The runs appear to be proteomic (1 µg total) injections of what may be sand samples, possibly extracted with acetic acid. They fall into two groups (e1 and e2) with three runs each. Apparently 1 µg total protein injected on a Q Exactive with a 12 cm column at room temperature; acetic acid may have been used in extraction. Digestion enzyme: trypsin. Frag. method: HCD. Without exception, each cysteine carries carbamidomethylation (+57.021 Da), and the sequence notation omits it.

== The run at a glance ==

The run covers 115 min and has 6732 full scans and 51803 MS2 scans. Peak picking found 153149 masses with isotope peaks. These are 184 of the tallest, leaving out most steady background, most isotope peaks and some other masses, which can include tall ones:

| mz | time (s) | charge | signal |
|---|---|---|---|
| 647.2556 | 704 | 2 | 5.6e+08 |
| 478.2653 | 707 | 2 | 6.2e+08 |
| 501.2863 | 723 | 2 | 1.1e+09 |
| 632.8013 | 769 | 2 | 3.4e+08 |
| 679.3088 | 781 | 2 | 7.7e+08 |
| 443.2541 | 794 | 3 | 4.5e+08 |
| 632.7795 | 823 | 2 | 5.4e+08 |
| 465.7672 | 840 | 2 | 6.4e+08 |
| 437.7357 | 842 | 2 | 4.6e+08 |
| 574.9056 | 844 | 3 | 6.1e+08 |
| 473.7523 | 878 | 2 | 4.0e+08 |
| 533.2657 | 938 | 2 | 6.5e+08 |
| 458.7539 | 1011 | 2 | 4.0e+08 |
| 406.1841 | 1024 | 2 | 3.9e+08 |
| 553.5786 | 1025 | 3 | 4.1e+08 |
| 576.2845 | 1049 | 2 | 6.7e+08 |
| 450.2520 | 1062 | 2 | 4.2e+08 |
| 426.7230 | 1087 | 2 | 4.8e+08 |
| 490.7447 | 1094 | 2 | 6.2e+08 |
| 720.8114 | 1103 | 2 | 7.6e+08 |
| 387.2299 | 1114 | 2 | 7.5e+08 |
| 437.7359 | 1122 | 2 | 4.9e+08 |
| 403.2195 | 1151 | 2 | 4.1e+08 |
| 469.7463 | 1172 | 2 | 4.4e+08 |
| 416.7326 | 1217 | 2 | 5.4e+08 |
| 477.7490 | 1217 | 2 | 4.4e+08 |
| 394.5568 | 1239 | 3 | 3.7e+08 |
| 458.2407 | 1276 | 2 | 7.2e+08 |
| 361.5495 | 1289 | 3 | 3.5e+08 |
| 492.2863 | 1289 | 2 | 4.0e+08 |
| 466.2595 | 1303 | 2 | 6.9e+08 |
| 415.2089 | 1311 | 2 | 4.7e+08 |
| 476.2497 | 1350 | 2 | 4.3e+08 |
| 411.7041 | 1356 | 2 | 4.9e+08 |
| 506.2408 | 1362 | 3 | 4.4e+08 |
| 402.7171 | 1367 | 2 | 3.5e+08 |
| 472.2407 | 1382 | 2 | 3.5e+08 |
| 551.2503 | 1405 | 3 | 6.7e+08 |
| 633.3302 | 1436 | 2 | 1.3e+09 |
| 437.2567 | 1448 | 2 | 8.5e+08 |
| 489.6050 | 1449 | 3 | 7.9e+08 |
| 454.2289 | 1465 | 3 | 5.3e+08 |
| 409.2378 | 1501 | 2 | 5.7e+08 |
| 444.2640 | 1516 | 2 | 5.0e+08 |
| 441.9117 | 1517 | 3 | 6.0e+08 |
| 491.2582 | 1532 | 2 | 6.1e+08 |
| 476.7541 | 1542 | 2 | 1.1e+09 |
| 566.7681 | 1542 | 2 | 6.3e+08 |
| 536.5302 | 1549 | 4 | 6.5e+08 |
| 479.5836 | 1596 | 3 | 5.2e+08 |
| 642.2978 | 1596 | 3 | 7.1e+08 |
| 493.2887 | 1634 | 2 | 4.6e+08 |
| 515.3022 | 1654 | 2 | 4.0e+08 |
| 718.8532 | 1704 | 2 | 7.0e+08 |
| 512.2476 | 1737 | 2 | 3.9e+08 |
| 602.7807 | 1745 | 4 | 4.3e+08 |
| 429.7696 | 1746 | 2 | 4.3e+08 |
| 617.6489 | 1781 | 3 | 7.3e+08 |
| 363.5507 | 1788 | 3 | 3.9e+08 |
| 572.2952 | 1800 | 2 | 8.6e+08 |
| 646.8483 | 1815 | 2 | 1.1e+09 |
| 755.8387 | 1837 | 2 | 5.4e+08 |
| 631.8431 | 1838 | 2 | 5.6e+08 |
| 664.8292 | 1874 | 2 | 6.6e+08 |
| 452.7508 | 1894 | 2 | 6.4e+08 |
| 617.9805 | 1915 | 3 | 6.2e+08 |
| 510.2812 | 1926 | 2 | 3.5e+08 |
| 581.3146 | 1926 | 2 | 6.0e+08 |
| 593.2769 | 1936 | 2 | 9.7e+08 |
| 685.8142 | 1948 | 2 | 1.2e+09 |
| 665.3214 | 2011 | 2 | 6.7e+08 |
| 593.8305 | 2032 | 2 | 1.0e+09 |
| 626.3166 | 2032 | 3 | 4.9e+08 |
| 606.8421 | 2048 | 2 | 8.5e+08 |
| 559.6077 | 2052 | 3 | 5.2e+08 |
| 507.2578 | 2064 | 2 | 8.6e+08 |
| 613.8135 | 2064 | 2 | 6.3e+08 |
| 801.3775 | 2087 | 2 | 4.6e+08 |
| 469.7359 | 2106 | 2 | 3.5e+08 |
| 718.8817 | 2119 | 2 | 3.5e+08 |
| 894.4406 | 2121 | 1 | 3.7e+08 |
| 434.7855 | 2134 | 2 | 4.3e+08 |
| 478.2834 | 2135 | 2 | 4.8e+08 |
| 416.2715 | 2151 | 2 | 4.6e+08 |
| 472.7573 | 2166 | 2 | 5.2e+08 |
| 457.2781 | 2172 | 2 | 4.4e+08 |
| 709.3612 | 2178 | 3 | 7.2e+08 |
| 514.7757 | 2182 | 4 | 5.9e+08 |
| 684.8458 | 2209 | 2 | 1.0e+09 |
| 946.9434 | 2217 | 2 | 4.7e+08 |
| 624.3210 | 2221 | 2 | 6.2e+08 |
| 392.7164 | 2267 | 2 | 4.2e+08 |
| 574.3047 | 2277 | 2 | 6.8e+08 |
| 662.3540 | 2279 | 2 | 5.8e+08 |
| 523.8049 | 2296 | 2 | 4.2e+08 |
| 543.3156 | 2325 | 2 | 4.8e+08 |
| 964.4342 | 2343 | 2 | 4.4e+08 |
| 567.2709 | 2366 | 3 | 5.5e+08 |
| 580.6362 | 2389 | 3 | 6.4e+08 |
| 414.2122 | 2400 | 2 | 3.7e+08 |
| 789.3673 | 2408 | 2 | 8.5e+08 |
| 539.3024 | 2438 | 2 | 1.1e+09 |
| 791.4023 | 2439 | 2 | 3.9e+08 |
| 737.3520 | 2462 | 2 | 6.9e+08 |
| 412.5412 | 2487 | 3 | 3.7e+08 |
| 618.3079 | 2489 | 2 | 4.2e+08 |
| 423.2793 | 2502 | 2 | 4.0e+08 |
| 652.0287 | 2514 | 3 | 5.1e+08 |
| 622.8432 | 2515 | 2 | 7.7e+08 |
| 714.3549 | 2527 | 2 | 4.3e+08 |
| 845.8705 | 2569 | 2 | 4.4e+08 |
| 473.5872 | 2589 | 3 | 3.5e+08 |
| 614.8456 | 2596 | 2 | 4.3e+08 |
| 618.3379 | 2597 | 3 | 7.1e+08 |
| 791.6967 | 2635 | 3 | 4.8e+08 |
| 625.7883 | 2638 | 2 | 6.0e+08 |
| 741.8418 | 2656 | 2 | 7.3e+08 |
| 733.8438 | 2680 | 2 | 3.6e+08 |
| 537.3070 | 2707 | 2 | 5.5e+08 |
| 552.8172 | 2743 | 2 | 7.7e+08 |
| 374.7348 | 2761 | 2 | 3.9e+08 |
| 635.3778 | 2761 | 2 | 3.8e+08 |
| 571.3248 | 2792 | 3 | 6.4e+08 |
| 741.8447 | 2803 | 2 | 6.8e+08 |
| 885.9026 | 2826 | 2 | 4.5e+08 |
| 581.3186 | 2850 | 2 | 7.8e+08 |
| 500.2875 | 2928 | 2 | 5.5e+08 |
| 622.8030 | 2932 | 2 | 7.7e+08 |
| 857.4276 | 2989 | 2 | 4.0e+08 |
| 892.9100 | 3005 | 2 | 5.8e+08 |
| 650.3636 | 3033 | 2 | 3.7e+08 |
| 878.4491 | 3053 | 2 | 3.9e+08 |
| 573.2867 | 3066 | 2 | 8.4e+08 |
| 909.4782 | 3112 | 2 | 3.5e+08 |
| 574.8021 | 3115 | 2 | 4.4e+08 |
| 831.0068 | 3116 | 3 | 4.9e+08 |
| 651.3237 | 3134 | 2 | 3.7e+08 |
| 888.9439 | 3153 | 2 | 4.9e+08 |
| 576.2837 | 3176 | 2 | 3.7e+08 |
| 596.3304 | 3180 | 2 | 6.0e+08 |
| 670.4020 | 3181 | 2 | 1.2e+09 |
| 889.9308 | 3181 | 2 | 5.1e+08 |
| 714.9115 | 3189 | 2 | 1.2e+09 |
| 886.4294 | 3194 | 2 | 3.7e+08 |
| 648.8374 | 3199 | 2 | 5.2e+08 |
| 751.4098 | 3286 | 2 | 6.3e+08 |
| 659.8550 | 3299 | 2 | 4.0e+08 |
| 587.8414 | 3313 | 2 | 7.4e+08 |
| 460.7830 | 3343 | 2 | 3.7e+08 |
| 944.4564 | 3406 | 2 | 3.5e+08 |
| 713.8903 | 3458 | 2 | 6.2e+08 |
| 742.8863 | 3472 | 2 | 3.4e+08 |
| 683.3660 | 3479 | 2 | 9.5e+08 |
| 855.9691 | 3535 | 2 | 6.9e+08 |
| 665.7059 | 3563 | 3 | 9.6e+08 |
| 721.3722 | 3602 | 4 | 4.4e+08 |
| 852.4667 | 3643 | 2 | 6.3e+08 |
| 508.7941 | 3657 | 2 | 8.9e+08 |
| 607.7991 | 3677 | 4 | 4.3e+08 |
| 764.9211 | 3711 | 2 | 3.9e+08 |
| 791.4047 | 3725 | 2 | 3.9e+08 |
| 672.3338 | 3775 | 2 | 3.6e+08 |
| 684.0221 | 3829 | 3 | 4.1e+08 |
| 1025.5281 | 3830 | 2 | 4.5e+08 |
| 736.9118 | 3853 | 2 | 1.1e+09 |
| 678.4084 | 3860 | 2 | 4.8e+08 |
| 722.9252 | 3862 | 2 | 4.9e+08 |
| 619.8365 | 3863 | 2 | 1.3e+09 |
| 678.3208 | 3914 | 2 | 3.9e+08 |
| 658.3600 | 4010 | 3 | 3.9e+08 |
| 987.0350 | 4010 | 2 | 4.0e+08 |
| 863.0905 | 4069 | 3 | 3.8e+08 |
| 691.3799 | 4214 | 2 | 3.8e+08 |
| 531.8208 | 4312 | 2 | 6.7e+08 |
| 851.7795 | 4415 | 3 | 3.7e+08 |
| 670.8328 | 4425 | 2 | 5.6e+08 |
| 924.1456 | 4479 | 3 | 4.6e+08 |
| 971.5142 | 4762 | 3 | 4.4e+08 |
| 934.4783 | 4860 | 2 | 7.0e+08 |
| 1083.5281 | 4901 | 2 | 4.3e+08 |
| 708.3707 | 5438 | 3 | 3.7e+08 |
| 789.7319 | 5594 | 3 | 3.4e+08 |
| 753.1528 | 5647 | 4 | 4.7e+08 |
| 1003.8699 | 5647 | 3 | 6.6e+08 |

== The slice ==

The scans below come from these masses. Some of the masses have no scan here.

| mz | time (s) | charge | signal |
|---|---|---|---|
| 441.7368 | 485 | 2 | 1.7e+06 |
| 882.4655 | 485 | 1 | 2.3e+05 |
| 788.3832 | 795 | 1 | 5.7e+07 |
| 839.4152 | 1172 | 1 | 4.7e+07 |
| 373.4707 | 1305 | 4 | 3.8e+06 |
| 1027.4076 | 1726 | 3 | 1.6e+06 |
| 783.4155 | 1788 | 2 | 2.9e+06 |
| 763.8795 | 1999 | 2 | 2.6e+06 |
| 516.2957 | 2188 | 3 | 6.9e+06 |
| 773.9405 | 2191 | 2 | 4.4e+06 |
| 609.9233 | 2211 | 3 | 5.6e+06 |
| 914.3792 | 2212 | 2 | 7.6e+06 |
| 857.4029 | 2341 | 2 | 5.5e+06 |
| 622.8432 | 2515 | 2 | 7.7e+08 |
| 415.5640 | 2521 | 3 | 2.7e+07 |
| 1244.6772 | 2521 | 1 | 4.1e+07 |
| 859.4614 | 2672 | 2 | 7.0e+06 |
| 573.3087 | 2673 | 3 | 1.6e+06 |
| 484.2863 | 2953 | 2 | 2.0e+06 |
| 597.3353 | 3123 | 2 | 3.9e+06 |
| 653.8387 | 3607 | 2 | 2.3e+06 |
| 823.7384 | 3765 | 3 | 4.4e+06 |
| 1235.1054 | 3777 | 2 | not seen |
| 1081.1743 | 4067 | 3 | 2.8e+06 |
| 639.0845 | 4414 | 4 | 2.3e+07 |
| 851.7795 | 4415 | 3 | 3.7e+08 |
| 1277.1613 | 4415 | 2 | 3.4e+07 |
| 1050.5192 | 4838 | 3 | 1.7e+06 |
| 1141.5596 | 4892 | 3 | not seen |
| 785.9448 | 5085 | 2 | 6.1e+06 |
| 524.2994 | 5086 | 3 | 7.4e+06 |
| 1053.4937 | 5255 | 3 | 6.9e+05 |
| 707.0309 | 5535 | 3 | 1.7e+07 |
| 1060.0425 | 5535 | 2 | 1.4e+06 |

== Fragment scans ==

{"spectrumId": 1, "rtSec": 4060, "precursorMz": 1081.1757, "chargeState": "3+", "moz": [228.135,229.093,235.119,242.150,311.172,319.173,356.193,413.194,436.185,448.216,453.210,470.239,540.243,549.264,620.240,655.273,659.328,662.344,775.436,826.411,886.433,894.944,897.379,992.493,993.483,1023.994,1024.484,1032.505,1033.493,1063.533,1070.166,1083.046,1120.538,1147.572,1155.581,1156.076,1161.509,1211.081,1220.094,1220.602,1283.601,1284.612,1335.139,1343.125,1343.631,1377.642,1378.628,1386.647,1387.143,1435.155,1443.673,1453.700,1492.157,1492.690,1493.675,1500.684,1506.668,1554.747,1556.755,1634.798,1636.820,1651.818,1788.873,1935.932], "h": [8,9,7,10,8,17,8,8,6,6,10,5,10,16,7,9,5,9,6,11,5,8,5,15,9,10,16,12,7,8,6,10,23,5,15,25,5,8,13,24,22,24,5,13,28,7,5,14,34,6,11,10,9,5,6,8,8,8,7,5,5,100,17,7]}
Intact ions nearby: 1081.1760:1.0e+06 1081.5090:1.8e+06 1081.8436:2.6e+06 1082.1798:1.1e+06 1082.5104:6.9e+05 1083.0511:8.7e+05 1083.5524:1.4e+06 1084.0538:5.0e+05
Likeliest peptide: AGINNSDMEFVQFHPTGIYGAGCLITEGSR
P(correct): 0.99
Annotated peaks:
319.17 y3
448.22 y4
549.26 y5
662.34 y6
775.44 y7
992.49 y9
1063.53 y10
1120.54 y11
1283.60 y12
1453.70 y14
1554.75 y15
1651.82 y16
826.41 y16++
1788.87 y17
894.94 y17++
1935.93 y18
1032.51 y19++
1155.58 y21++
1220.09 y22++
1343.13 y24++
1386.65 y25++
1443.67 y26++
1500.68 y27++
242.15 b3
356.19 b4
470.24 b5
1634.80 y16-NH3
886.43 y17-NH3++
1023.99 y19-NH3++
1211.08 y22-H2O++
1377.64 y25-H2O++
1435.16 y26-NH3++
1492.16 y27-NH3++
453.21 b5-NH3
540.24 b6-NH3
655.27 b7-NH3
1161.51 b11-NH3
228.14 internal IN
229.09 internal NN
235.12 internal HP
413.19 internal QFH
1156.08 y21++ 13C
1220.60 y22++ 13C
1284.61 y12 13C
1343.63 y24++ 13C
1387.14 y25++ 13C

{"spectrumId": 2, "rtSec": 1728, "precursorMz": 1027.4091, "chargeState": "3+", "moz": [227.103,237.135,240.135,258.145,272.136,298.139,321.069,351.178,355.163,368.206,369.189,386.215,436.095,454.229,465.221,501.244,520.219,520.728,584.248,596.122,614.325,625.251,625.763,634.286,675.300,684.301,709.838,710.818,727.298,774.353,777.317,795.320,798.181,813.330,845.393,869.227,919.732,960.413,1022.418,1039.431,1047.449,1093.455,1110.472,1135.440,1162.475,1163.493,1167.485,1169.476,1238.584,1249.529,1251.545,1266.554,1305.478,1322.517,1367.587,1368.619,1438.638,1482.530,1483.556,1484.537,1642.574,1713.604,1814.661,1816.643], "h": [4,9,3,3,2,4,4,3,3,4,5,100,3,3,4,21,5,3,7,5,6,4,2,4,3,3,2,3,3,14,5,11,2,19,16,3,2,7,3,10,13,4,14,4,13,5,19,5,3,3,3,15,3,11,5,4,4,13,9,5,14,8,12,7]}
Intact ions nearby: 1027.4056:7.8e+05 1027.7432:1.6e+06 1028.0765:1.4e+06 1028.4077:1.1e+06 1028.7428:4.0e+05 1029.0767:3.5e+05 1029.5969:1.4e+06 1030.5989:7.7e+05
Likeliest peptide: VHNNCTSPEAGVTACCCDSDACLDPNR
P(correct): 0.99
Annotated peaks:
386.22 y3
501.24 y4
614.33 y5
774.35 y6
845.39 y7
960.41 y8
1047.45 y9
1162.48 y10
1322.52 y11
1482.53 y12
1642.57 y13
1713.60 y14
1814.66 y15
237.14 b2
351.18 b3
465.22 b4
625.25 b5
813.33 b7
1039.43 b9
520.22 b9++
1110.47 b10
1167.49 b11
584.25 b11++
1266.55 b12
1367.59 b13
684.30 b13++
1438.64 b14
272.14 y2-NH3
368.21 y3-H2O
369.19 y3-NH3
1305.48 y11-NH3
795.32 b7-H2O
1022.42 b9-NH3
1093.46 b10-NH3
1249.53 b12-NH3
675.30 b13-H2O++
710.82 b14-H2O++
227.10 internal PE
240.14 internal GVT-H2O
258.15 internal GVT
298.14 internal PEA
321.07 internal CC
355.16 internal PEAG
436.10 internal CCD
454.23 internal PEAGV
596.12 internal CCCD

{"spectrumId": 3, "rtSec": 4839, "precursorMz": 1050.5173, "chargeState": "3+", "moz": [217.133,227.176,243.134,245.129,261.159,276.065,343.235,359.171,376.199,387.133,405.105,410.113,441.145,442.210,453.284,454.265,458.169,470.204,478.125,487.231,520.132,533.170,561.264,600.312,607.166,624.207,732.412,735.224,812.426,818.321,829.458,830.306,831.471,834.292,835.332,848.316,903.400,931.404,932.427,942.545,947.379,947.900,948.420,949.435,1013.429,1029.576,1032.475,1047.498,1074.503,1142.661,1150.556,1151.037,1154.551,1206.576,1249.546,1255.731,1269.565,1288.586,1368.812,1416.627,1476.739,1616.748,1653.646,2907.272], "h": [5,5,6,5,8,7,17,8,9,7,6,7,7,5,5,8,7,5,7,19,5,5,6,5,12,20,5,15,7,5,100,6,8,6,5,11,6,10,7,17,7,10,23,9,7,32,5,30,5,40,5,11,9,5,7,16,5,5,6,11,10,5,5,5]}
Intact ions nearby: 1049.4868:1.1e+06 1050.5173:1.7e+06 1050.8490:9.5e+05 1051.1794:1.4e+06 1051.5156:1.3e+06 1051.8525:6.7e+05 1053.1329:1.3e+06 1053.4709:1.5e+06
Likeliest peptide: FLEGNCNLVSDCDEQLIISLPFNQPVK
P(correct): 0.99
Annotated peaks:
343.24 y3
732.41 y6
829.46 y7
942.55 y8
1029.58 y9
1142.66 y10
1255.73 y11
1368.81 y12
261.16 b2
561.26 b5
835.33 b7
948.42 b8
1047.50 b9
1249.55 b11
1653.65 b14
453.28 y4-H2O
454.27 y4-NH3
812.43 y7-NH3
818.32 b7-NH3
931.40 b8-NH3
217.13 internal PF-CO
227.18 internal LI
243.13 internal LE
245.13 internal PF
276.07 internal DC
359.17 internal PFN
405.11 internal CDE
478.13 internal SDCD
487.23 internal CNLV
520.13 internal DCDE

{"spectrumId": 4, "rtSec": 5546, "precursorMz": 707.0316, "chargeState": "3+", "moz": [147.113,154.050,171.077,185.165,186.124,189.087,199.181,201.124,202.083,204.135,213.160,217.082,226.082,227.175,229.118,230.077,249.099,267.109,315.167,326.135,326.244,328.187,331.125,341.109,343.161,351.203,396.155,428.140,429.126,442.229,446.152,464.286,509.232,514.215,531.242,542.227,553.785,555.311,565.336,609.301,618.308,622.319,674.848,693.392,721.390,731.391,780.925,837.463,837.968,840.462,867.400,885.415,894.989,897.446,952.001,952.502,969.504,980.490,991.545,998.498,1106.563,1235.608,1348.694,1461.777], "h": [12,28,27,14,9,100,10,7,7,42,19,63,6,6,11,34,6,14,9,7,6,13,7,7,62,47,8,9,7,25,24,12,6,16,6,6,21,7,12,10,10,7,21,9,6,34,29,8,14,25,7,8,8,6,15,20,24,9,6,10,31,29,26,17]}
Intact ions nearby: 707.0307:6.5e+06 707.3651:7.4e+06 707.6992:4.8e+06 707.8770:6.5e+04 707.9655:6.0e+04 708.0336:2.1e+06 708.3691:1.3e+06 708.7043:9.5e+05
Likeliest peptide: SENDLVIIEHEFQTLFGK
P(correct): 0.99
Annotated peaks:
147.11 y1
204.14 y2
351.20 y3
464.29 y4
565.34 y5
693.39 y6
840.46 y7
969.50 y8
1106.56 y9
553.79 y9++
1235.61 y10
618.31 y10++
1348.69 y11
674.85 y11++
1461.78 y12
731.39 y12++
780.93 y13++
837.46 y14++
894.99 y15++
952.00 y16++
217.08 b2
331.13 b3
446.15 b4
186.12 y2-H2O
609.30 y10-H2O++
428.14 b4-H2O
429.13 b4-NH3
189.09 a2
185.17 internal LV-CO
199.18 internal II-CO
201.12 internal DL-CO
202.08 internal ND-CO
213.16 internal LV
227.18 internal II
229.12 internal DL
230.08 internal ND
249.10 internal EH-H2O
267.11 internal EH
326.24 internal LVI
328.19 internal DLV
343.16 internal NDL
396.16 internal EHE
442.23 internal NDLV
837.97 y14++ 13C
952.50 y16++ 13C

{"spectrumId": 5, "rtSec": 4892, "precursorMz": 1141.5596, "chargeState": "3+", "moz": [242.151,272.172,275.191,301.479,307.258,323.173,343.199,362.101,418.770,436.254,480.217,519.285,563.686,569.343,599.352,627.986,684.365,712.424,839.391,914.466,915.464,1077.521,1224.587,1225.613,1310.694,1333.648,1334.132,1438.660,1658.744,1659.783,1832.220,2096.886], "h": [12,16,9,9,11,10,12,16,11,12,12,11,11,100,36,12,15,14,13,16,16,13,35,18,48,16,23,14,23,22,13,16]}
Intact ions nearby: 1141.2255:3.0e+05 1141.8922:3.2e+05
Likeliest peptide: VTLQWEPPQITNGPMAGYDVFYTEDPSLPR via the M+1 peak
P(correct): 0.75
Lower-ranked matches: VTLQWEPPQITN[+0.9840]GPMAGYDVFYTEDPSLPR, 0.10
Annotated peaks (first sequence):
272.17 y2
569.34 y5
684.37 y6
914.47 y8
1077.52 y9
1224.59 y10
1438.66 y12
1658.74 y14
323.17 internal PPQ
343.20 internal TLQ
436.25 internal PPQI
915.46 y8 13C

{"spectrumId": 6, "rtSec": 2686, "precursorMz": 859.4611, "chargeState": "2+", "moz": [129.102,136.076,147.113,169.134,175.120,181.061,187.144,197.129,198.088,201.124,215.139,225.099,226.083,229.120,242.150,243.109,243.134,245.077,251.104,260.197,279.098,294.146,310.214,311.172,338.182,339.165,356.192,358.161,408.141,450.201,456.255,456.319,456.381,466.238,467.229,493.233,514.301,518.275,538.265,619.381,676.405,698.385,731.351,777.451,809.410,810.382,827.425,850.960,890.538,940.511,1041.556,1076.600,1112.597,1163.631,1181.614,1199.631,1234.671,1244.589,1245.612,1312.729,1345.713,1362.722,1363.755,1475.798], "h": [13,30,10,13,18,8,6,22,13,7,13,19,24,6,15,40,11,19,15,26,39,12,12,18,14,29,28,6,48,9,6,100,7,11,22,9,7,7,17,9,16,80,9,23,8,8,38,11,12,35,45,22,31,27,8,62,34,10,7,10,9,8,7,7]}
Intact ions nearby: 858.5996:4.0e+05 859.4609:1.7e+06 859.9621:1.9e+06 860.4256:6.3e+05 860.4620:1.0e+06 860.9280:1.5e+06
Likeliest peptide: QNLQASGEITGYPVLK
P(correct): 0.99
Annotated peaks:
147.11 y1
260.20 y2
456.32 y4
619.38 y5
676.41 y6
777.45 y7
890.54 y8
1076.60 y10
1163.63 y11
1234.67 y12
1362.72 y13
243.11 b2
356.19 b3
129.10 y1-H2O
1345.71 y13-NH3
225.10 b2-H2O
226.08 b2-NH3
338.18 b3-H2O
339.17 b3-NH3
466.24 b4-H2O
467.23 b4-NH3
538.27 b5-NH3
810.38 b8-H2O
1244.59 b12-H2O
169.13 internal PV-CO
187.14 internal IT-CO
197.13 internal PV
215.14 internal IT
242.15 internal LQ
243.13 internal EI
310.21 internal PVL
136.08 Y immonium

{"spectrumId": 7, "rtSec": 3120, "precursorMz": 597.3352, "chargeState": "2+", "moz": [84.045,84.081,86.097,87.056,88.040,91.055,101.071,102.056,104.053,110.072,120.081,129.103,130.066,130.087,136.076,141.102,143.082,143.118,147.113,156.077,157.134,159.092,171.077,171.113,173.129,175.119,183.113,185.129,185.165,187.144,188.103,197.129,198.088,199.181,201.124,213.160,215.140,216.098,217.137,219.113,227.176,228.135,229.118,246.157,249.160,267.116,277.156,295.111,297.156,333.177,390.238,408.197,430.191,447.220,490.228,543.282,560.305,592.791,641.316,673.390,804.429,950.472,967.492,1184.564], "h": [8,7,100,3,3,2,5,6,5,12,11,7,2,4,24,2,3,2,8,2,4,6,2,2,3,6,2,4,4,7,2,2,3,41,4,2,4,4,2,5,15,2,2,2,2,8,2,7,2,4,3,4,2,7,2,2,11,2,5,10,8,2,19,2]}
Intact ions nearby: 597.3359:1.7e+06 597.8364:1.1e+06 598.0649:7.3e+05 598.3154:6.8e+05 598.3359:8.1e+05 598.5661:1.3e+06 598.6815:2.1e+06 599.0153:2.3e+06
Likeliest peptide: LIYMILNGEK
P(correct): 0.99
Annotated peaks:
147.11 y1
333.18 y3
447.22 y4
560.31 y5
673.39 y6
804.43 y7
967.49 y8
227.18 b2
390.24 b3
129.10 y1-H2O
130.09 y1-NH3
430.19 y4-NH3
543.28 y5-NH3
950.47 y8-NH3
199.18 a2
228.14 internal LN
249.16 internal IY-CO
267.12 internal YM-CO
277.16 internal IY
295.11 internal YM
408.20 internal IYM
84.05 E-H2O immonium
84.08 K-NH3 immonium
86.10 L/I immonium
87.06 N immonium
102.06 E immonium
104.05 M immonium
136.08 Y immonium

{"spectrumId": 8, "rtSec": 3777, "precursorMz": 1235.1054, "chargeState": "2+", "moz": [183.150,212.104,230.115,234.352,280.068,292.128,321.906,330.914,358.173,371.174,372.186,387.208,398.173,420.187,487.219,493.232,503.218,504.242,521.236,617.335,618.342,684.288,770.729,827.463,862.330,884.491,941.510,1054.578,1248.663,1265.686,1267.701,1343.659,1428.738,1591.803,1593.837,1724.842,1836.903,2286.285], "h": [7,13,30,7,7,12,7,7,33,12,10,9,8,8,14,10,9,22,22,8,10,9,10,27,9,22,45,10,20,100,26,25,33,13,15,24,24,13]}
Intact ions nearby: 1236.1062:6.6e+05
Likeliest peptide: TQQYIDEYYPNIGGPLLNQDK
P(correct): 0.99
Annotated peaks:
504.24 y4
617.34 y5
827.46 y7
884.49 y8
941.51 y9
1054.58 y10
1265.69 y12
1428.74 y13
1591.80 y14
230.12 b2
358.17 b3
521.24 b4
372.19 y3-H2O
487.22 y4-NH3
1248.66 y12-NH3
212.10 b2-H2O
503.22 b4-H2O
292.13 internal QY
420.19 internal QQY

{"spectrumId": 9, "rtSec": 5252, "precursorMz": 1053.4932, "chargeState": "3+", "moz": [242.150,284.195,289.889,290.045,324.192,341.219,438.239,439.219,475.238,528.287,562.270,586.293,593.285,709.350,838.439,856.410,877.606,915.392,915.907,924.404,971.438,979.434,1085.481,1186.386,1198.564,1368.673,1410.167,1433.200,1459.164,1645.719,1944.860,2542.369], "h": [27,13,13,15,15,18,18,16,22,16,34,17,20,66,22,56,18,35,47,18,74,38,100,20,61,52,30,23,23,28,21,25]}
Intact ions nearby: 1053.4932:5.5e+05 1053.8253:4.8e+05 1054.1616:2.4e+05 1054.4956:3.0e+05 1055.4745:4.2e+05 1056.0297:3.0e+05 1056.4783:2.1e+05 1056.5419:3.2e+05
Likeliest peptide: QLVDFAVTHGSYDGGDQGLLNDFFSNWR
P(correct): 0.90
Annotated peaks:
475.24 y3
562.27 y4
709.35 y5
856.41 y6
971.44 y7
1085.48 y8
1198.56 y9
1368.67 y11
1459.16 y26++
242.15 b2
341.22 b3
924.40 b18++
324.19 b3-NH3
438.24 b4-H2O
439.22 b4-NH3
586.29 b5-NH3
1645.72 b16-NH3
915.91 b18-NH3++
284.20 internal GLL

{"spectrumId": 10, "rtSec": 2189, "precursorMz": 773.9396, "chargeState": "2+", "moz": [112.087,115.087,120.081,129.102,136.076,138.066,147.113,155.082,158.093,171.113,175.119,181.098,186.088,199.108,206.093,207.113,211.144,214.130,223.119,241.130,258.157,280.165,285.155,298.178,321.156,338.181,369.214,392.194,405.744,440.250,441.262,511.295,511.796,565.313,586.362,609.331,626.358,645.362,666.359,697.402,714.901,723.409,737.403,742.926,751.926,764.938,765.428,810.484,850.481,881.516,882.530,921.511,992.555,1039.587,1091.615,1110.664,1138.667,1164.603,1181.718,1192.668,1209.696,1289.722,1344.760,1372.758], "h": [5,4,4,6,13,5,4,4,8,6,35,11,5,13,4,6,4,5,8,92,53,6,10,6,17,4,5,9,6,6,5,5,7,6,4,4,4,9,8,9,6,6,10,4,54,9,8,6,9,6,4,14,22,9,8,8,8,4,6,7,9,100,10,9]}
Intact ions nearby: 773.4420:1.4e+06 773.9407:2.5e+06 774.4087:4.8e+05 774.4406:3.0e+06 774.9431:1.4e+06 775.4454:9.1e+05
Likeliest peptide: TRPTVAALATGVAYR
P(correct): 0.99
Annotated peaks:
175.12 y1
338.18 y2
565.31 y5
666.36 y6
737.40 y7
850.48 y8
921.51 y9
992.56 y10
1091.62 y11
1192.67 y12
1289.72 y13
645.36 y13++
723.41 y14++
258.16 b2
626.36 b6
697.40 b7
810.48 b8
405.74 b8++
881.52 b9
441.26 b9++
1039.59 b11
1138.67 b12
1209.70 b13
1372.76 b14
158.09 y1-NH3
321.16 y2-NH3
392.19 y3-NH3
714.90 y14-NH3++
241.13 b2-NH3
609.33 b6-NH3
511.30 b11-H2O++
1110.66 a12
1344.76 a14
764.94 prec-H2O++
765.43 prec-NH3++
171.11 internal VA
181.10 internal PT-H2O
199.11 internal PT
280.17 internal PTV-H2O
298.18 internal PTV
369.21 internal PTVA
440.25 internal PTVAA
112.09 R-NH3 immonium
136.08 Y immonium

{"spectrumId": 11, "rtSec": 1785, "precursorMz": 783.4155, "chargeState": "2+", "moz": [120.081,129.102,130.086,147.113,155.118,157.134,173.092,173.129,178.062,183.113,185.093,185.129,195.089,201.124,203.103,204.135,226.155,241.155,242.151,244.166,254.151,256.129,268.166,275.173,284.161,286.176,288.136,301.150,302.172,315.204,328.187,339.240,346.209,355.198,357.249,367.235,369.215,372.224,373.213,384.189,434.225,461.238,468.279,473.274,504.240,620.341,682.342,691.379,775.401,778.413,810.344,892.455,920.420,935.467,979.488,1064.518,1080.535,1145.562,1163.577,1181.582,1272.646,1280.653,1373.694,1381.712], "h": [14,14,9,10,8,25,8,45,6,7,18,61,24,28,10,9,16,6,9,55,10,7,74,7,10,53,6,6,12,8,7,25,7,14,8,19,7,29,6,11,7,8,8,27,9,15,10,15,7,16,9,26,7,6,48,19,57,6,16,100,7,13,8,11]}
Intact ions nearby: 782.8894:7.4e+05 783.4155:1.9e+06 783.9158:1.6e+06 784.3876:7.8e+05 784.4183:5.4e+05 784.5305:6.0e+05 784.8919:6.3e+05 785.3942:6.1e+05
Likeliest peptide: IATVTTSNSAFTGAPK
P(correct): 0.99
Annotated peaks:
147.11 y1
244.17 y2
315.20 y3
372.22 y4
473.27 y5
620.34 y6
691.38 y7
778.41 y8
892.46 y9
979.49 y10
1080.54 y11
1181.58 y12
1280.65 y13
185.13 b2
286.18 b3
129.10 y1-H2O
130.09 y1-NH3
226.16 y2-H2O
355.20 y4-NH3
1163.58 y12-H2O
682.34 y14-H2O++
268.17 b3-H2O
367.24 b4-H2O
468.28 b5-H2O
157.13 a2
173.09 internal AT
173.13 internal TV-CO
183.11 internal TV-H2O
185.09 internal TT-H2O
201.12 internal TV
203.10 internal TT
284.16 internal TVT-H2O
302.17 internal TVT
120.08 F immonium

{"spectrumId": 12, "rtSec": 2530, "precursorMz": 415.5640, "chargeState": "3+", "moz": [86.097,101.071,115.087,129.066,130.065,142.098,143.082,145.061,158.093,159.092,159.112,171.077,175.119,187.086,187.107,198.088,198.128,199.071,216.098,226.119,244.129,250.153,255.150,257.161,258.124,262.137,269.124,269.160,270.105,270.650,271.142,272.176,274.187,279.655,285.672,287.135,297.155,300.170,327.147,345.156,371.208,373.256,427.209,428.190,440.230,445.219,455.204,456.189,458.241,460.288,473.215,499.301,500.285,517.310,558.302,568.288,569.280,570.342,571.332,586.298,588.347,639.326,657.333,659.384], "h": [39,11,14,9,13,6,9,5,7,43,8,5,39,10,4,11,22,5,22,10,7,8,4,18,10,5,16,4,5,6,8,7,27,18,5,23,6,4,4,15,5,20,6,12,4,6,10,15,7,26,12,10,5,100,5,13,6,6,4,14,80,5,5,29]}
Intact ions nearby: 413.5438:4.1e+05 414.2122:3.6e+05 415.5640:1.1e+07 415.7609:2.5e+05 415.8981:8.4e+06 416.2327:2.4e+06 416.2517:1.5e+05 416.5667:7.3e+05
Likeliest peptide: QSAWLAAGSVVR
P(correct): 0.99
Annotated peaks:
175.12 y1
274.19 y2
373.26 y3
460.29 y4
517.31 y5
588.35 y6
659.38 y7
216.10 b2
287.14 b3
473.22 b4
586.30 b5
657.33 b6
158.09 y1-NH3
257.16 y2-NH3
499.30 y5-H2O
500.29 y5-NH3
250.15 y5-H2O++
285.67 y6-H2O++
198.09 b2-H2O
199.07 b2-NH3
269.12 b3-H2O
270.11 b3-NH3
455.20 b4-H2O
456.19 b4-NH3
568.29 b5-H2O
639.33 b6-H2O
101.07 a1
445.22 a4
558.30 a5
115.09 internal AA-CO
129.07 internal AG
143.08 internal AA
145.06 internal GS
159.11 internal SV-CO
187.11 internal SV
226.12 internal GSV-H2O
244.13 internal GSV
258.12 internal AW
272.18 internal WL-CO
300.17 internal WL
327.15 internal SAW-H2O
345.16 internal SAW
371.21 internal AWL
458.24 internal SAWL
86.10 L/I immonium
159.09 W immonium

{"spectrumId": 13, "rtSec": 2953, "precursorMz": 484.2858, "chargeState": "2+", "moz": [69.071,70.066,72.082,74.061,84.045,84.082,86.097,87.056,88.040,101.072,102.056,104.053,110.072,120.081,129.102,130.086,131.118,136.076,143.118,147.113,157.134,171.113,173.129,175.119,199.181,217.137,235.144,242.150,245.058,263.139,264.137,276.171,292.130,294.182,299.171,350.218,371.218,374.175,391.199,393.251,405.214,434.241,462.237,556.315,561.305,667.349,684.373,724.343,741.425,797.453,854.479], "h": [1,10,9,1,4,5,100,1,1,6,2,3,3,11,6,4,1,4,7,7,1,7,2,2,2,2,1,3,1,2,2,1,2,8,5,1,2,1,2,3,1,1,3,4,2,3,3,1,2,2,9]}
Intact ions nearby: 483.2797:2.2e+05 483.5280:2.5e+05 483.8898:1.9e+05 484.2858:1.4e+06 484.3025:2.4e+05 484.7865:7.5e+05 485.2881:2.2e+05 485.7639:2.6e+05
Likeliest peptide: LGLQYVFK
P(correct): 0.99
Annotated peaks:
147.11 y1
294.18 y2
393.25 y3
556.32 y4
684.37 y5
797.45 y6
854.48 y7
171.11 b2
129.10 y1-H2O
130.09 y1-NH3
276.17 y2-H2O
667.35 y5-NH3
143.12 a2
235.14 internal YV-CO
242.15 internal LQ
263.14 internal YV
264.14 internal QY-CO
292.13 internal QY
299.17 internal GLQ
391.20 internal QYV
405.21 internal LQY
462.24 internal GLQY
72.08 V immonium
84.05 Q-NH3 immonium
84.08 K-NH3 immonium
86.10 L/I immonium
101.07 Q immonium
120.08 F immonium
136.08 Y immonium

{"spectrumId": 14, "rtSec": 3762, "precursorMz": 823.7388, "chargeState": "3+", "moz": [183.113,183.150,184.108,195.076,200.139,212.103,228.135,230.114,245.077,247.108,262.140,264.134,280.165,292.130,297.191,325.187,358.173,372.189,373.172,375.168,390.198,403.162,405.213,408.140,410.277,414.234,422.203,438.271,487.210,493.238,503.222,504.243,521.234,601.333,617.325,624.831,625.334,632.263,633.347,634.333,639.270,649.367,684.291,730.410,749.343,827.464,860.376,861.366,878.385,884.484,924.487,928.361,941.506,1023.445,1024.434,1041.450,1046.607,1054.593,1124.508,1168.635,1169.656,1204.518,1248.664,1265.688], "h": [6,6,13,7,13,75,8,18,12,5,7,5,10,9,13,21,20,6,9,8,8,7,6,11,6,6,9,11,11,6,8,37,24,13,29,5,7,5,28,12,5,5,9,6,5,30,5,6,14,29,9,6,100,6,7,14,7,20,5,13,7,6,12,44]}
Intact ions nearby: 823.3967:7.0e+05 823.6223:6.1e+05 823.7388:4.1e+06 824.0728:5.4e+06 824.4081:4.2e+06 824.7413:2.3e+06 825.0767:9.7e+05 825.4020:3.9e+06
Same neutral mass as scan 8, in a different charge state and at about the same time. The peaks in common include scan 8's b4, y4, y5, y7, y8, y9, y10 and y12.
Likeliest peptide: TQQYIDEYYPNIGGPLLNQDK
P(correct): 0.99
Annotated peaks:
262.14 y2
390.20 y3
504.24 y4
617.33 y5
730.41 y6
827.46 y7
414.23 y7++
884.48 y8
941.51 y9
1054.59 y10
1168.64 y11
1265.69 y12
633.35 y12++
230.11 b2
358.17 b3
521.23 b4
749.34 b6
878.39 b7
1041.45 b8
1204.52 b9
372.19 y3-H2O
373.17 y3-NH3
487.21 y4-NH3
924.49 y9-NH3
1248.66 y12-NH3
624.83 y12-NH3++
212.10 b2-H2O
503.22 b4-H2O
860.38 b7-H2O
861.37 b7-NH3
1023.45 b8-H2O
1024.43 b8-NH3
493.24 a4
200.14 internal NI-CO
228.14 internal NI
245.08 internal DE
264.13 internal QY-CO
292.13 internal QY
325.19 internal PNI
375.17 internal YPN
405.21 internal QYI
408.14 internal DEY
438.27 internal PLLN
625.33 y12-NH3++ 13C

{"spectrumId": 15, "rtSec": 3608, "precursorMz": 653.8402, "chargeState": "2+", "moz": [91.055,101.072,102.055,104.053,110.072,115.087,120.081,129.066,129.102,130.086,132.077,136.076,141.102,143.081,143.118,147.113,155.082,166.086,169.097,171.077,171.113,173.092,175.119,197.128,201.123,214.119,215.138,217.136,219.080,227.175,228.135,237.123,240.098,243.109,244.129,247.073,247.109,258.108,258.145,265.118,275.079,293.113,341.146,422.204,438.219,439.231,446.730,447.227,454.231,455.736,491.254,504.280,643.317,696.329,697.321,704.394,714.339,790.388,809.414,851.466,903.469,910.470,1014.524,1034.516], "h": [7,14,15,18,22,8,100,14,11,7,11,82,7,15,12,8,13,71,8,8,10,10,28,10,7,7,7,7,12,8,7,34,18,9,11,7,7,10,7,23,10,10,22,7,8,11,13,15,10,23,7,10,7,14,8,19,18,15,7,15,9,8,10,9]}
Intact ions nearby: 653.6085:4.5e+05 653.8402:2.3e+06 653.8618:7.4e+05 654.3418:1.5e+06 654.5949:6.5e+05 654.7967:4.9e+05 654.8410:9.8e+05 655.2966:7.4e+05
Likeliest peptide: EQTLNQLTAAAF
P(correct): 0.85
Annotated peaks:
166.09 y1
237.12 y2
258.11 b2
714.34 b6
240.10 b2-H2O
341.15 b3-H2O
454.23 b4-H2O
696.33 b6-H2O
697.32 b6-NH3
809.41 b7-H2O
910.47 b8-H2O
102.06 a1
214.12 internal AAA
244.13 internal TAA
101.07 Q immonium
120.08 F immonium

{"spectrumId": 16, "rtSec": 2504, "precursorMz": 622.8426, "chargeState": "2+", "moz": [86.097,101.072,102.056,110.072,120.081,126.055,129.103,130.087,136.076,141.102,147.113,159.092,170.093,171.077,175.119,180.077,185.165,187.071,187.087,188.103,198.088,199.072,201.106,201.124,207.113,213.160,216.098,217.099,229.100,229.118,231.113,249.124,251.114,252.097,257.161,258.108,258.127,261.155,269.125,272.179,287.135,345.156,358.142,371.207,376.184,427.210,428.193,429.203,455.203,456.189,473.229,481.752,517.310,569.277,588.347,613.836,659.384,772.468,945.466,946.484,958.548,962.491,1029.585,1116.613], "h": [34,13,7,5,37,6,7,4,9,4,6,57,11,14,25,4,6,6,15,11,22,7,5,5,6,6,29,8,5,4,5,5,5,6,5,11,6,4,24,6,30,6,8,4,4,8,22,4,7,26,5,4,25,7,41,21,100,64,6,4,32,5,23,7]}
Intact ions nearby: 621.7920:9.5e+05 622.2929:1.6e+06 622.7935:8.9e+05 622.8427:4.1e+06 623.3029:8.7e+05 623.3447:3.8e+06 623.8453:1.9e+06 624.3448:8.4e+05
The same neutral mass as scan 12, at another charge and at about the same time. Shared peaks include scan 12's b2, b3, y1, y5, y6 and y7.
Likeliest peptide: QSAWLAAGSVVR
P(correct): 0.99
Annotated peaks:
175.12 y1
517.31 y5
588.35 y6
659.38 y7
772.47 y8
958.55 y9
1029.59 y10
1116.61 y11
216.10 b2
287.14 b3
257.16 y2-NH3
198.09 b2-H2O
199.07 b2-NH3
269.13 b3-H2O
455.20 b4-H2O
456.19 b4-NH3
569.28 b5-NH3
101.07 a1
188.10 a2
613.84 prec-H2O++
345.16 internal SAW
371.21 internal AWL
86.10 L/I immonium
159.09 W immonium

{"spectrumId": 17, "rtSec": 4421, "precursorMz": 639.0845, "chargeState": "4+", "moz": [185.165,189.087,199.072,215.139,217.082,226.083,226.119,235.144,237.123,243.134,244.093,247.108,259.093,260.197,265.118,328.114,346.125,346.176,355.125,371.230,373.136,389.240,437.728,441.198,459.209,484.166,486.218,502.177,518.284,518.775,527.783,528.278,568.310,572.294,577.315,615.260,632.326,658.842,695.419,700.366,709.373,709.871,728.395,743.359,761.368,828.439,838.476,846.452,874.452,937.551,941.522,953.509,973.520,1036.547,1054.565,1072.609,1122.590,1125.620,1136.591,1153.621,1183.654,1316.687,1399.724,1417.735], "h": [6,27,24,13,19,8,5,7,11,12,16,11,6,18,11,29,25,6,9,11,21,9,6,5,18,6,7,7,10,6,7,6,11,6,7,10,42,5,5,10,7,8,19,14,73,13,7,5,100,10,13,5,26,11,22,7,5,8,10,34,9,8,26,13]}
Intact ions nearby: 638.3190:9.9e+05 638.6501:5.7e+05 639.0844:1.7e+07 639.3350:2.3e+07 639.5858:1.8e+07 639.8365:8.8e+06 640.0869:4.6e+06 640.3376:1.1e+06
Likeliest peptide: DTELIRPQTVYTYVLENEELK
P(correct): 0.99
Annotated peaks:
260.20 y2
389.24 y3
518.28 y4
632.33 y5
761.37 y6
874.45 y7
437.73 y7++
973.52 y8
1136.59 y9
217.08 b2
346.13 b3
459.21 b4
572.29 b5
728.40 b6
953.51 b8
1054.57 b9
527.78 b9++
1153.62 b10
577.32 b10++
1316.69 b11
658.84 b11++
1417.74 b12
709.37 b12++
371.23 y3-H2O
743.36 y6-H2O
199.07 b2-H2O
328.11 b3-H2O
441.20 b4-H2O
1036.55 b9-H2O
518.78 b9-H2O++
568.31 b10-H2O++
1399.72 b12-H2O
700.37 b12-H2O++
189.09 a2
215.14 internal EL-CO
226.08 internal EN-H2O
226.12 internal PQ
237.12 internal YT-CO
243.13 internal EL
244.09 internal EN
247.11 internal YT-H2O
259.09 internal EE
265.12 internal YT
355.13 internal ENE-H2O
373.14 internal ENE
486.22 internal LENE
502.18 internal ENEE
709.87 b12++ 13C

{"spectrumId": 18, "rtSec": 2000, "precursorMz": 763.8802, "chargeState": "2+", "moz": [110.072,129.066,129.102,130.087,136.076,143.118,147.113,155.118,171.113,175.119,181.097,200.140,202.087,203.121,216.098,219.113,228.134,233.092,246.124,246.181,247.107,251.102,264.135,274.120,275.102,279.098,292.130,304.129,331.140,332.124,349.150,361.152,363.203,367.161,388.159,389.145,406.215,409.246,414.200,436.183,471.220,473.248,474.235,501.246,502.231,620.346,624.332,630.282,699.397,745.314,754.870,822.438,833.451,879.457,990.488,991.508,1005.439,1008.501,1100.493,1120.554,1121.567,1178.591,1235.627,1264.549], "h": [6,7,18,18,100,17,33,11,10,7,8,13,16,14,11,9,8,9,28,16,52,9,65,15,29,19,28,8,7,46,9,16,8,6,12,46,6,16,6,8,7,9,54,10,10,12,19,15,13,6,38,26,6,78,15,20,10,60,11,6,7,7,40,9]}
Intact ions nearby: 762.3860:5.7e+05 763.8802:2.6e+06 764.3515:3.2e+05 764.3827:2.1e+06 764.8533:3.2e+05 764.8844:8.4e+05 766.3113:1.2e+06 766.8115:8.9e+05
Likeliest peptide: QYGGIEGPTSQYVK
P(correct): 0.99
Annotated peaks:
147.11 y1
246.18 y2
409.25 y3
624.33 y5
822.44 y7
879.46 y8
1008.50 y9
1178.59 y11
1235.63 y12
292.13 b2
349.15 b3
129.10 y1-H2O
130.09 y1-NH3
990.49 y9-H2O
274.12 b2-H2O
275.10 b2-NH3
331.14 b3-H2O
332.12 b3-NH3
388.16 b4-H2O
389.15 b4-NH3
501.25 b5-H2O
502.23 b5-NH3
630.28 b6-H2O
1100.49 b11-H2O
1264.55 b12-NH3
264.14 a2
754.87 prec-H2O++
143.12 internal GI-CO
171.11 internal GI
216.10 internal SQ
228.13 internal GGI
414.20 internal PTSQ
136.08 Y immonium

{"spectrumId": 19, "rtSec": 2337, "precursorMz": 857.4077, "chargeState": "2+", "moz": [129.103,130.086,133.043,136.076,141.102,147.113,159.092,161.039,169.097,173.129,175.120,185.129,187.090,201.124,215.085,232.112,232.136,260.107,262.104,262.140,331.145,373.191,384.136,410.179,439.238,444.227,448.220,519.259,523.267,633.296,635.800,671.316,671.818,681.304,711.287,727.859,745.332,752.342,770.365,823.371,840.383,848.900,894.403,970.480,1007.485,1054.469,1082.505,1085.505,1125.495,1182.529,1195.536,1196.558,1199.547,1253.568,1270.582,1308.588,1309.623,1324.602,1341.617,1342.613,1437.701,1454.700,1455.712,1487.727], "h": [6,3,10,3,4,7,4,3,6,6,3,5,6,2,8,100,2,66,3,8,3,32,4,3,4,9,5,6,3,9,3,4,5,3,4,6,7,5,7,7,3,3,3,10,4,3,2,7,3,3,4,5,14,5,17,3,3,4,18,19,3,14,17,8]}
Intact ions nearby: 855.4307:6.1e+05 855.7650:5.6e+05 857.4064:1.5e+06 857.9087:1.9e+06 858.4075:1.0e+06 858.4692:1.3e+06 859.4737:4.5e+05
Likeliest peptide: CVLAANDLSHNAWDK
P(correct): 0.99
Annotated peaks:
147.11 y1
262.14 y2
448.22 y3
519.26 y4
633.30 y5
770.37 y6
970.48 y8
1085.51 y9
1199.55 y10
1270.58 y11
635.80 y11++
1341.62 y12
671.32 y12++
1454.70 y13
727.86 y13++
260.11 b2
373.19 b3
444.23 b4
1195.54 b11
129.10 y1-H2O
130.09 y1-NH3
752.34 y6-H2O
1182.53 y10-NH3
1253.57 y11-NH3
1324.60 y12-NH3
840.38 b8-NH3
133.04 a1
232.11 a2
848.90 prec-NH3++
173.13 internal LS-CO
185.13 internal LA
201.12 internal LS
410.18 internal SHNA
159.09 W immonium
671.82 y12++ 13C
1342.61 y12 13C
1455.71 y13 13C

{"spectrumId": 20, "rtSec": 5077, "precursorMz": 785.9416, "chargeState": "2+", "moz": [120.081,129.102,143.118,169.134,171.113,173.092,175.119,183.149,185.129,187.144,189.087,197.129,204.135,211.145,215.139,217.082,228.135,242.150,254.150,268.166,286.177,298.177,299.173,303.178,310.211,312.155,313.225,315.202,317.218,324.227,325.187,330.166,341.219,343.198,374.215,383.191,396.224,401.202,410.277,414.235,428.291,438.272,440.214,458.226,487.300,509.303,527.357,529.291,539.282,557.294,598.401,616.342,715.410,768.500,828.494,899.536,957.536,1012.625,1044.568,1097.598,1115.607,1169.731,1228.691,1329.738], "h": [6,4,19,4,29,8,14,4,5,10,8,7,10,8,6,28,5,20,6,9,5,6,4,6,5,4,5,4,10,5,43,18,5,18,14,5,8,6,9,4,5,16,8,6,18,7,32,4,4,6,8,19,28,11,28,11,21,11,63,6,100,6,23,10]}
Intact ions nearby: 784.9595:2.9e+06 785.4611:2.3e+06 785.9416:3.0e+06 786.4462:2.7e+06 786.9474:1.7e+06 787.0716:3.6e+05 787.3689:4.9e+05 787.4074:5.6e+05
Likeliest peptide: GLATIASEIVELAQR
P(correct): 0.90
Annotated peaks:
175.12 y1
303.18 y2
374.22 y3
487.30 y4
616.34 y5
715.41 y6
828.49 y7
957.54 y8
1044.57 y9
1115.61 y10
1228.69 y11
1329.74 y12
171.11 b2
242.15 b3
343.20 b4
1097.60 y10-H2O
325.19 b4-H2O
438.27 b5-H2O
509.30 b6-H2O
143.12 a2
315.20 a4
173.09 internal AT
185.13 internal LA
187.14 internal TI-CO
197.13 internal TI-H2O
215.14 internal TI
268.17 internal LAT-H2O
286.18 internal LAT
Probably mixed in: SELAGVIMGLAPLIGK (2+, m/z 784.96): y2 204.14, b2 217.08, y3 317.22, b3 330.17, b4 401.20, b5 458.23, y5 527.36, b6 557.29, y8 768.50, y9 899.54, y10 1012.63

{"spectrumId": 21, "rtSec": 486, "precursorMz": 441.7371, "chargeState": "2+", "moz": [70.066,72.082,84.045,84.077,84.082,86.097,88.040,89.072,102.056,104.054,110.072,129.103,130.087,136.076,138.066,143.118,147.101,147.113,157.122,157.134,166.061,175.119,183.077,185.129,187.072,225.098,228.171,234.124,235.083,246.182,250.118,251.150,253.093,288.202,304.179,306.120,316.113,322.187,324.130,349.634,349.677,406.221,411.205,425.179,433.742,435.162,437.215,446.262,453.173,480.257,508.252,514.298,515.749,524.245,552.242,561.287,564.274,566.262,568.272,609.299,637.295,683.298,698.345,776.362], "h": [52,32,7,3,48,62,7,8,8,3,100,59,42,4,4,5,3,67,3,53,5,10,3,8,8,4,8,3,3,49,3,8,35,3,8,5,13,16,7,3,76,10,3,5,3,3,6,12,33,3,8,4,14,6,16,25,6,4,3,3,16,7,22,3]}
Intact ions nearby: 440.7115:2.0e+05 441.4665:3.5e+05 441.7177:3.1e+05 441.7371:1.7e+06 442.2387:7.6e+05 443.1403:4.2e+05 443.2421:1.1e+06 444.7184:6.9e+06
Likeliest peptide: ALHDAEVK
P(correct): 0.99
Annotated peaks:
147.11 y1
246.18 y2
446.26 y4
561.29 y5
698.35 y6
349.68 y6++
406.22 y7++
185.13 b2
322.19 b3
437.22 b4
508.25 b5
637.30 b6
129.10 y1-H2O
130.09 y1-NH3
228.17 y2-H2O
304.18 b3-H2O
157.13 a2
480.26 a5
609.30 a6
187.07 internal DA
225.10 internal HD-CO
251.15 internal LH
253.09 internal HD
316.11 internal DAE
324.13 internal HDA
453.17 internal HDAE
72.08 V immonium
84.05 E-H2O immonium
84.08 K-NH3 immonium
86.10 L/I immonium
88.04 D immonium
102.06 E immonium
110.07 H immonium

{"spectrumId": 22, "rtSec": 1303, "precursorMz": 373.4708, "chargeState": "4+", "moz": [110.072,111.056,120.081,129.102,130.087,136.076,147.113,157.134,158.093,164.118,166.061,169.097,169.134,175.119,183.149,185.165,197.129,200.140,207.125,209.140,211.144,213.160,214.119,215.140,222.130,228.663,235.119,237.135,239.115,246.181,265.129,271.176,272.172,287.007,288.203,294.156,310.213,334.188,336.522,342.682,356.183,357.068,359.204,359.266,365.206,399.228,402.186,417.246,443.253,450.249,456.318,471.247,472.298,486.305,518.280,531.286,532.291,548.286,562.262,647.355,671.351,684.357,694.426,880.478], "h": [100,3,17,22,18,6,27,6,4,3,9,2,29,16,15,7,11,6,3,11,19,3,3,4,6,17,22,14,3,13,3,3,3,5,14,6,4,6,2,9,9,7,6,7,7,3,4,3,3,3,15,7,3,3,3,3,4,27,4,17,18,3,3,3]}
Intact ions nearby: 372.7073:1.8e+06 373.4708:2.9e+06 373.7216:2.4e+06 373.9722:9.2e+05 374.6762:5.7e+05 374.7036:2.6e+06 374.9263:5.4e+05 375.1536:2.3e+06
Likeliest peptide: PHVHVNLTHPLVK
P(correct): 0.99
Annotated peaks:
147.11 y1
246.18 y2
359.27 y3
456.32 y4
228.66 y4++
694.43 y6
235.12 b2
334.19 b3
471.25 b4
684.36 b6
342.68 b6++
399.23 b7++
518.28 b9++
129.10 y1-H2O
130.09 y1-NH3
880.48 b8-H2O
207.13 a2
443.25 a4
183.15 internal PL-CO
185.17 internal LV-CO
197.13 internal LT-H2O
209.14 internal HV-CO
211.14 internal PL
213.16 internal LV
214.12 internal VN
215.14 internal LT
237.14 internal HV
239.12 internal TH
310.21 internal PLV
450.25 internal VHVN
110.07 H immonium

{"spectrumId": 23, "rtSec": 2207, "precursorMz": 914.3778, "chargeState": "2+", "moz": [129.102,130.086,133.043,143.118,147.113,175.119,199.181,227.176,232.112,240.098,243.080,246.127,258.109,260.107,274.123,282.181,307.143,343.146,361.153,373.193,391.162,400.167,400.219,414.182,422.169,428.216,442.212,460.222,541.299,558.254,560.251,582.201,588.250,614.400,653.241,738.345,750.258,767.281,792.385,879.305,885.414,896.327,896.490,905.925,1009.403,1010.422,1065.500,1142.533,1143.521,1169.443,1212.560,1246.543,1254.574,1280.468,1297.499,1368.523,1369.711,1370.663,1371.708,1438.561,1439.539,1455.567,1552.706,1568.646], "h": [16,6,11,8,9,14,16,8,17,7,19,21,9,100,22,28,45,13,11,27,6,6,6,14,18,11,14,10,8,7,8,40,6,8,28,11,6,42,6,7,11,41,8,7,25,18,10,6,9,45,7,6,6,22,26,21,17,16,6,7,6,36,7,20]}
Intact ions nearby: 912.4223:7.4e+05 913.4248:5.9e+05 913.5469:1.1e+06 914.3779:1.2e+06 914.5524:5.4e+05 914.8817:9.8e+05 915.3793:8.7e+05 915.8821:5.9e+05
Likeliest peptide: VCLSAQCIENACDCK
P(correct): 0.99
Annotated peaks:
147.11 y1
307.14 y2
422.17 y3
582.20 y4
653.24 y5
767.28 y6
896.33 y7
1009.40 y8
1169.44 y9
1297.50 y10
1368.52 y11
1455.57 y12
1568.65 y13
260.11 b2
373.19 b3
460.22 b4
1246.54 b11
129.10 y1-H2O
130.09 y1-NH3
750.26 y6-NH3
879.31 y7-NH3
1280.47 y10-NH3
1438.56 y12-NH3
442.21 b4-H2O
232.11 a2
246.13 internal CL-CO
274.12 internal CL
343.15 internal CLS-H2O
361.15 internal CLS
400.22 internal LSAQ
428.22 internal IENA
133.04 C(cam) immonium

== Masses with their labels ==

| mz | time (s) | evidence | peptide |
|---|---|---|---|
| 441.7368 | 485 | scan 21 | ALHDAEVK |
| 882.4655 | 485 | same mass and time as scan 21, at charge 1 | ALHDAEVK |
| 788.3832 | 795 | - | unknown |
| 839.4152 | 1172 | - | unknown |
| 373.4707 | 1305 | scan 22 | PHVHVNLTHPLVK |
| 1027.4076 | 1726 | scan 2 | VHNNCTSPEAGVTACCCDSDACLDPNR |
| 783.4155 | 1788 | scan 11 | IATVTTSNSAFTGAPK |
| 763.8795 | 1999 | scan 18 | QYGGIEGPTSQYVK |
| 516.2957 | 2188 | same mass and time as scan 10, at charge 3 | TRPTVAALATGVAYR |
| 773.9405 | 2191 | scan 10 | TRPTVAALATGVAYR |
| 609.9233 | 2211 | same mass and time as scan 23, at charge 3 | VCLSAQCIENACDCK |
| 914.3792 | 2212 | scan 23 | VCLSAQCIENACDCK |
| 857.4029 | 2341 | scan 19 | CVLAANDLSHNAWDK |
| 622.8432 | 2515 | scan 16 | QSAWLAAGSVVR |
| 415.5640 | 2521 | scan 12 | QSAWLAAGSVVR |
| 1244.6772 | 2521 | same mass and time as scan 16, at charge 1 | QSAWLAAGSVVR |
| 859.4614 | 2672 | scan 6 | QNLQASGEITGYPVLK |
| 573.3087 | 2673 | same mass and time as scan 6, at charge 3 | QNLQASGEITGYPVLK |
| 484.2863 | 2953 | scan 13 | LGLQYVFK |
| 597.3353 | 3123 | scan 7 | LIYMILNGEK |
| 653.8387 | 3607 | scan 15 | EQTLNQLTAAAF |
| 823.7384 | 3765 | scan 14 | TQQYIDEYYPNIGGPLLNQDK |
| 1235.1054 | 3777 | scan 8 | TQQYIDEYYPNIGGPLLNQDK |
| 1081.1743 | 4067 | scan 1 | AGINNSDMEFVQFHPTGIYGAGCLITEGSR |
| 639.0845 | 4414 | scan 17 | DTELIRPQTVYTYVLENEELK |
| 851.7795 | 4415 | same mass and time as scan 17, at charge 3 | DTELIRPQTVYTYVLENEELK |
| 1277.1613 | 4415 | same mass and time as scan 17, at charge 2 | DTELIRPQTVYTYVLENEELK |
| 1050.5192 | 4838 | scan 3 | FLEGNCNLVSDCDEQLIISLPFNQPVK |
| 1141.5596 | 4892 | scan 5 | VTLQWEPPQITNGPMAGYDVFYTEDPSLPR via the M+1 peak (uncertain) |
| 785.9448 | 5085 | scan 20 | GLATIASEIVELAQR |
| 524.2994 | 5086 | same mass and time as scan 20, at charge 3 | GLATIASEIVELAQR |
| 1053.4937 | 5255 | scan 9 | QLVDFAVTHGSYDGGDQGLLNDFFSNWR |
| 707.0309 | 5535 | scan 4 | SENDLVIIEHEFQTLFGK |
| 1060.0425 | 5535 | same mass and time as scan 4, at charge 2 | SENDLVIIEHEFQTLFGK |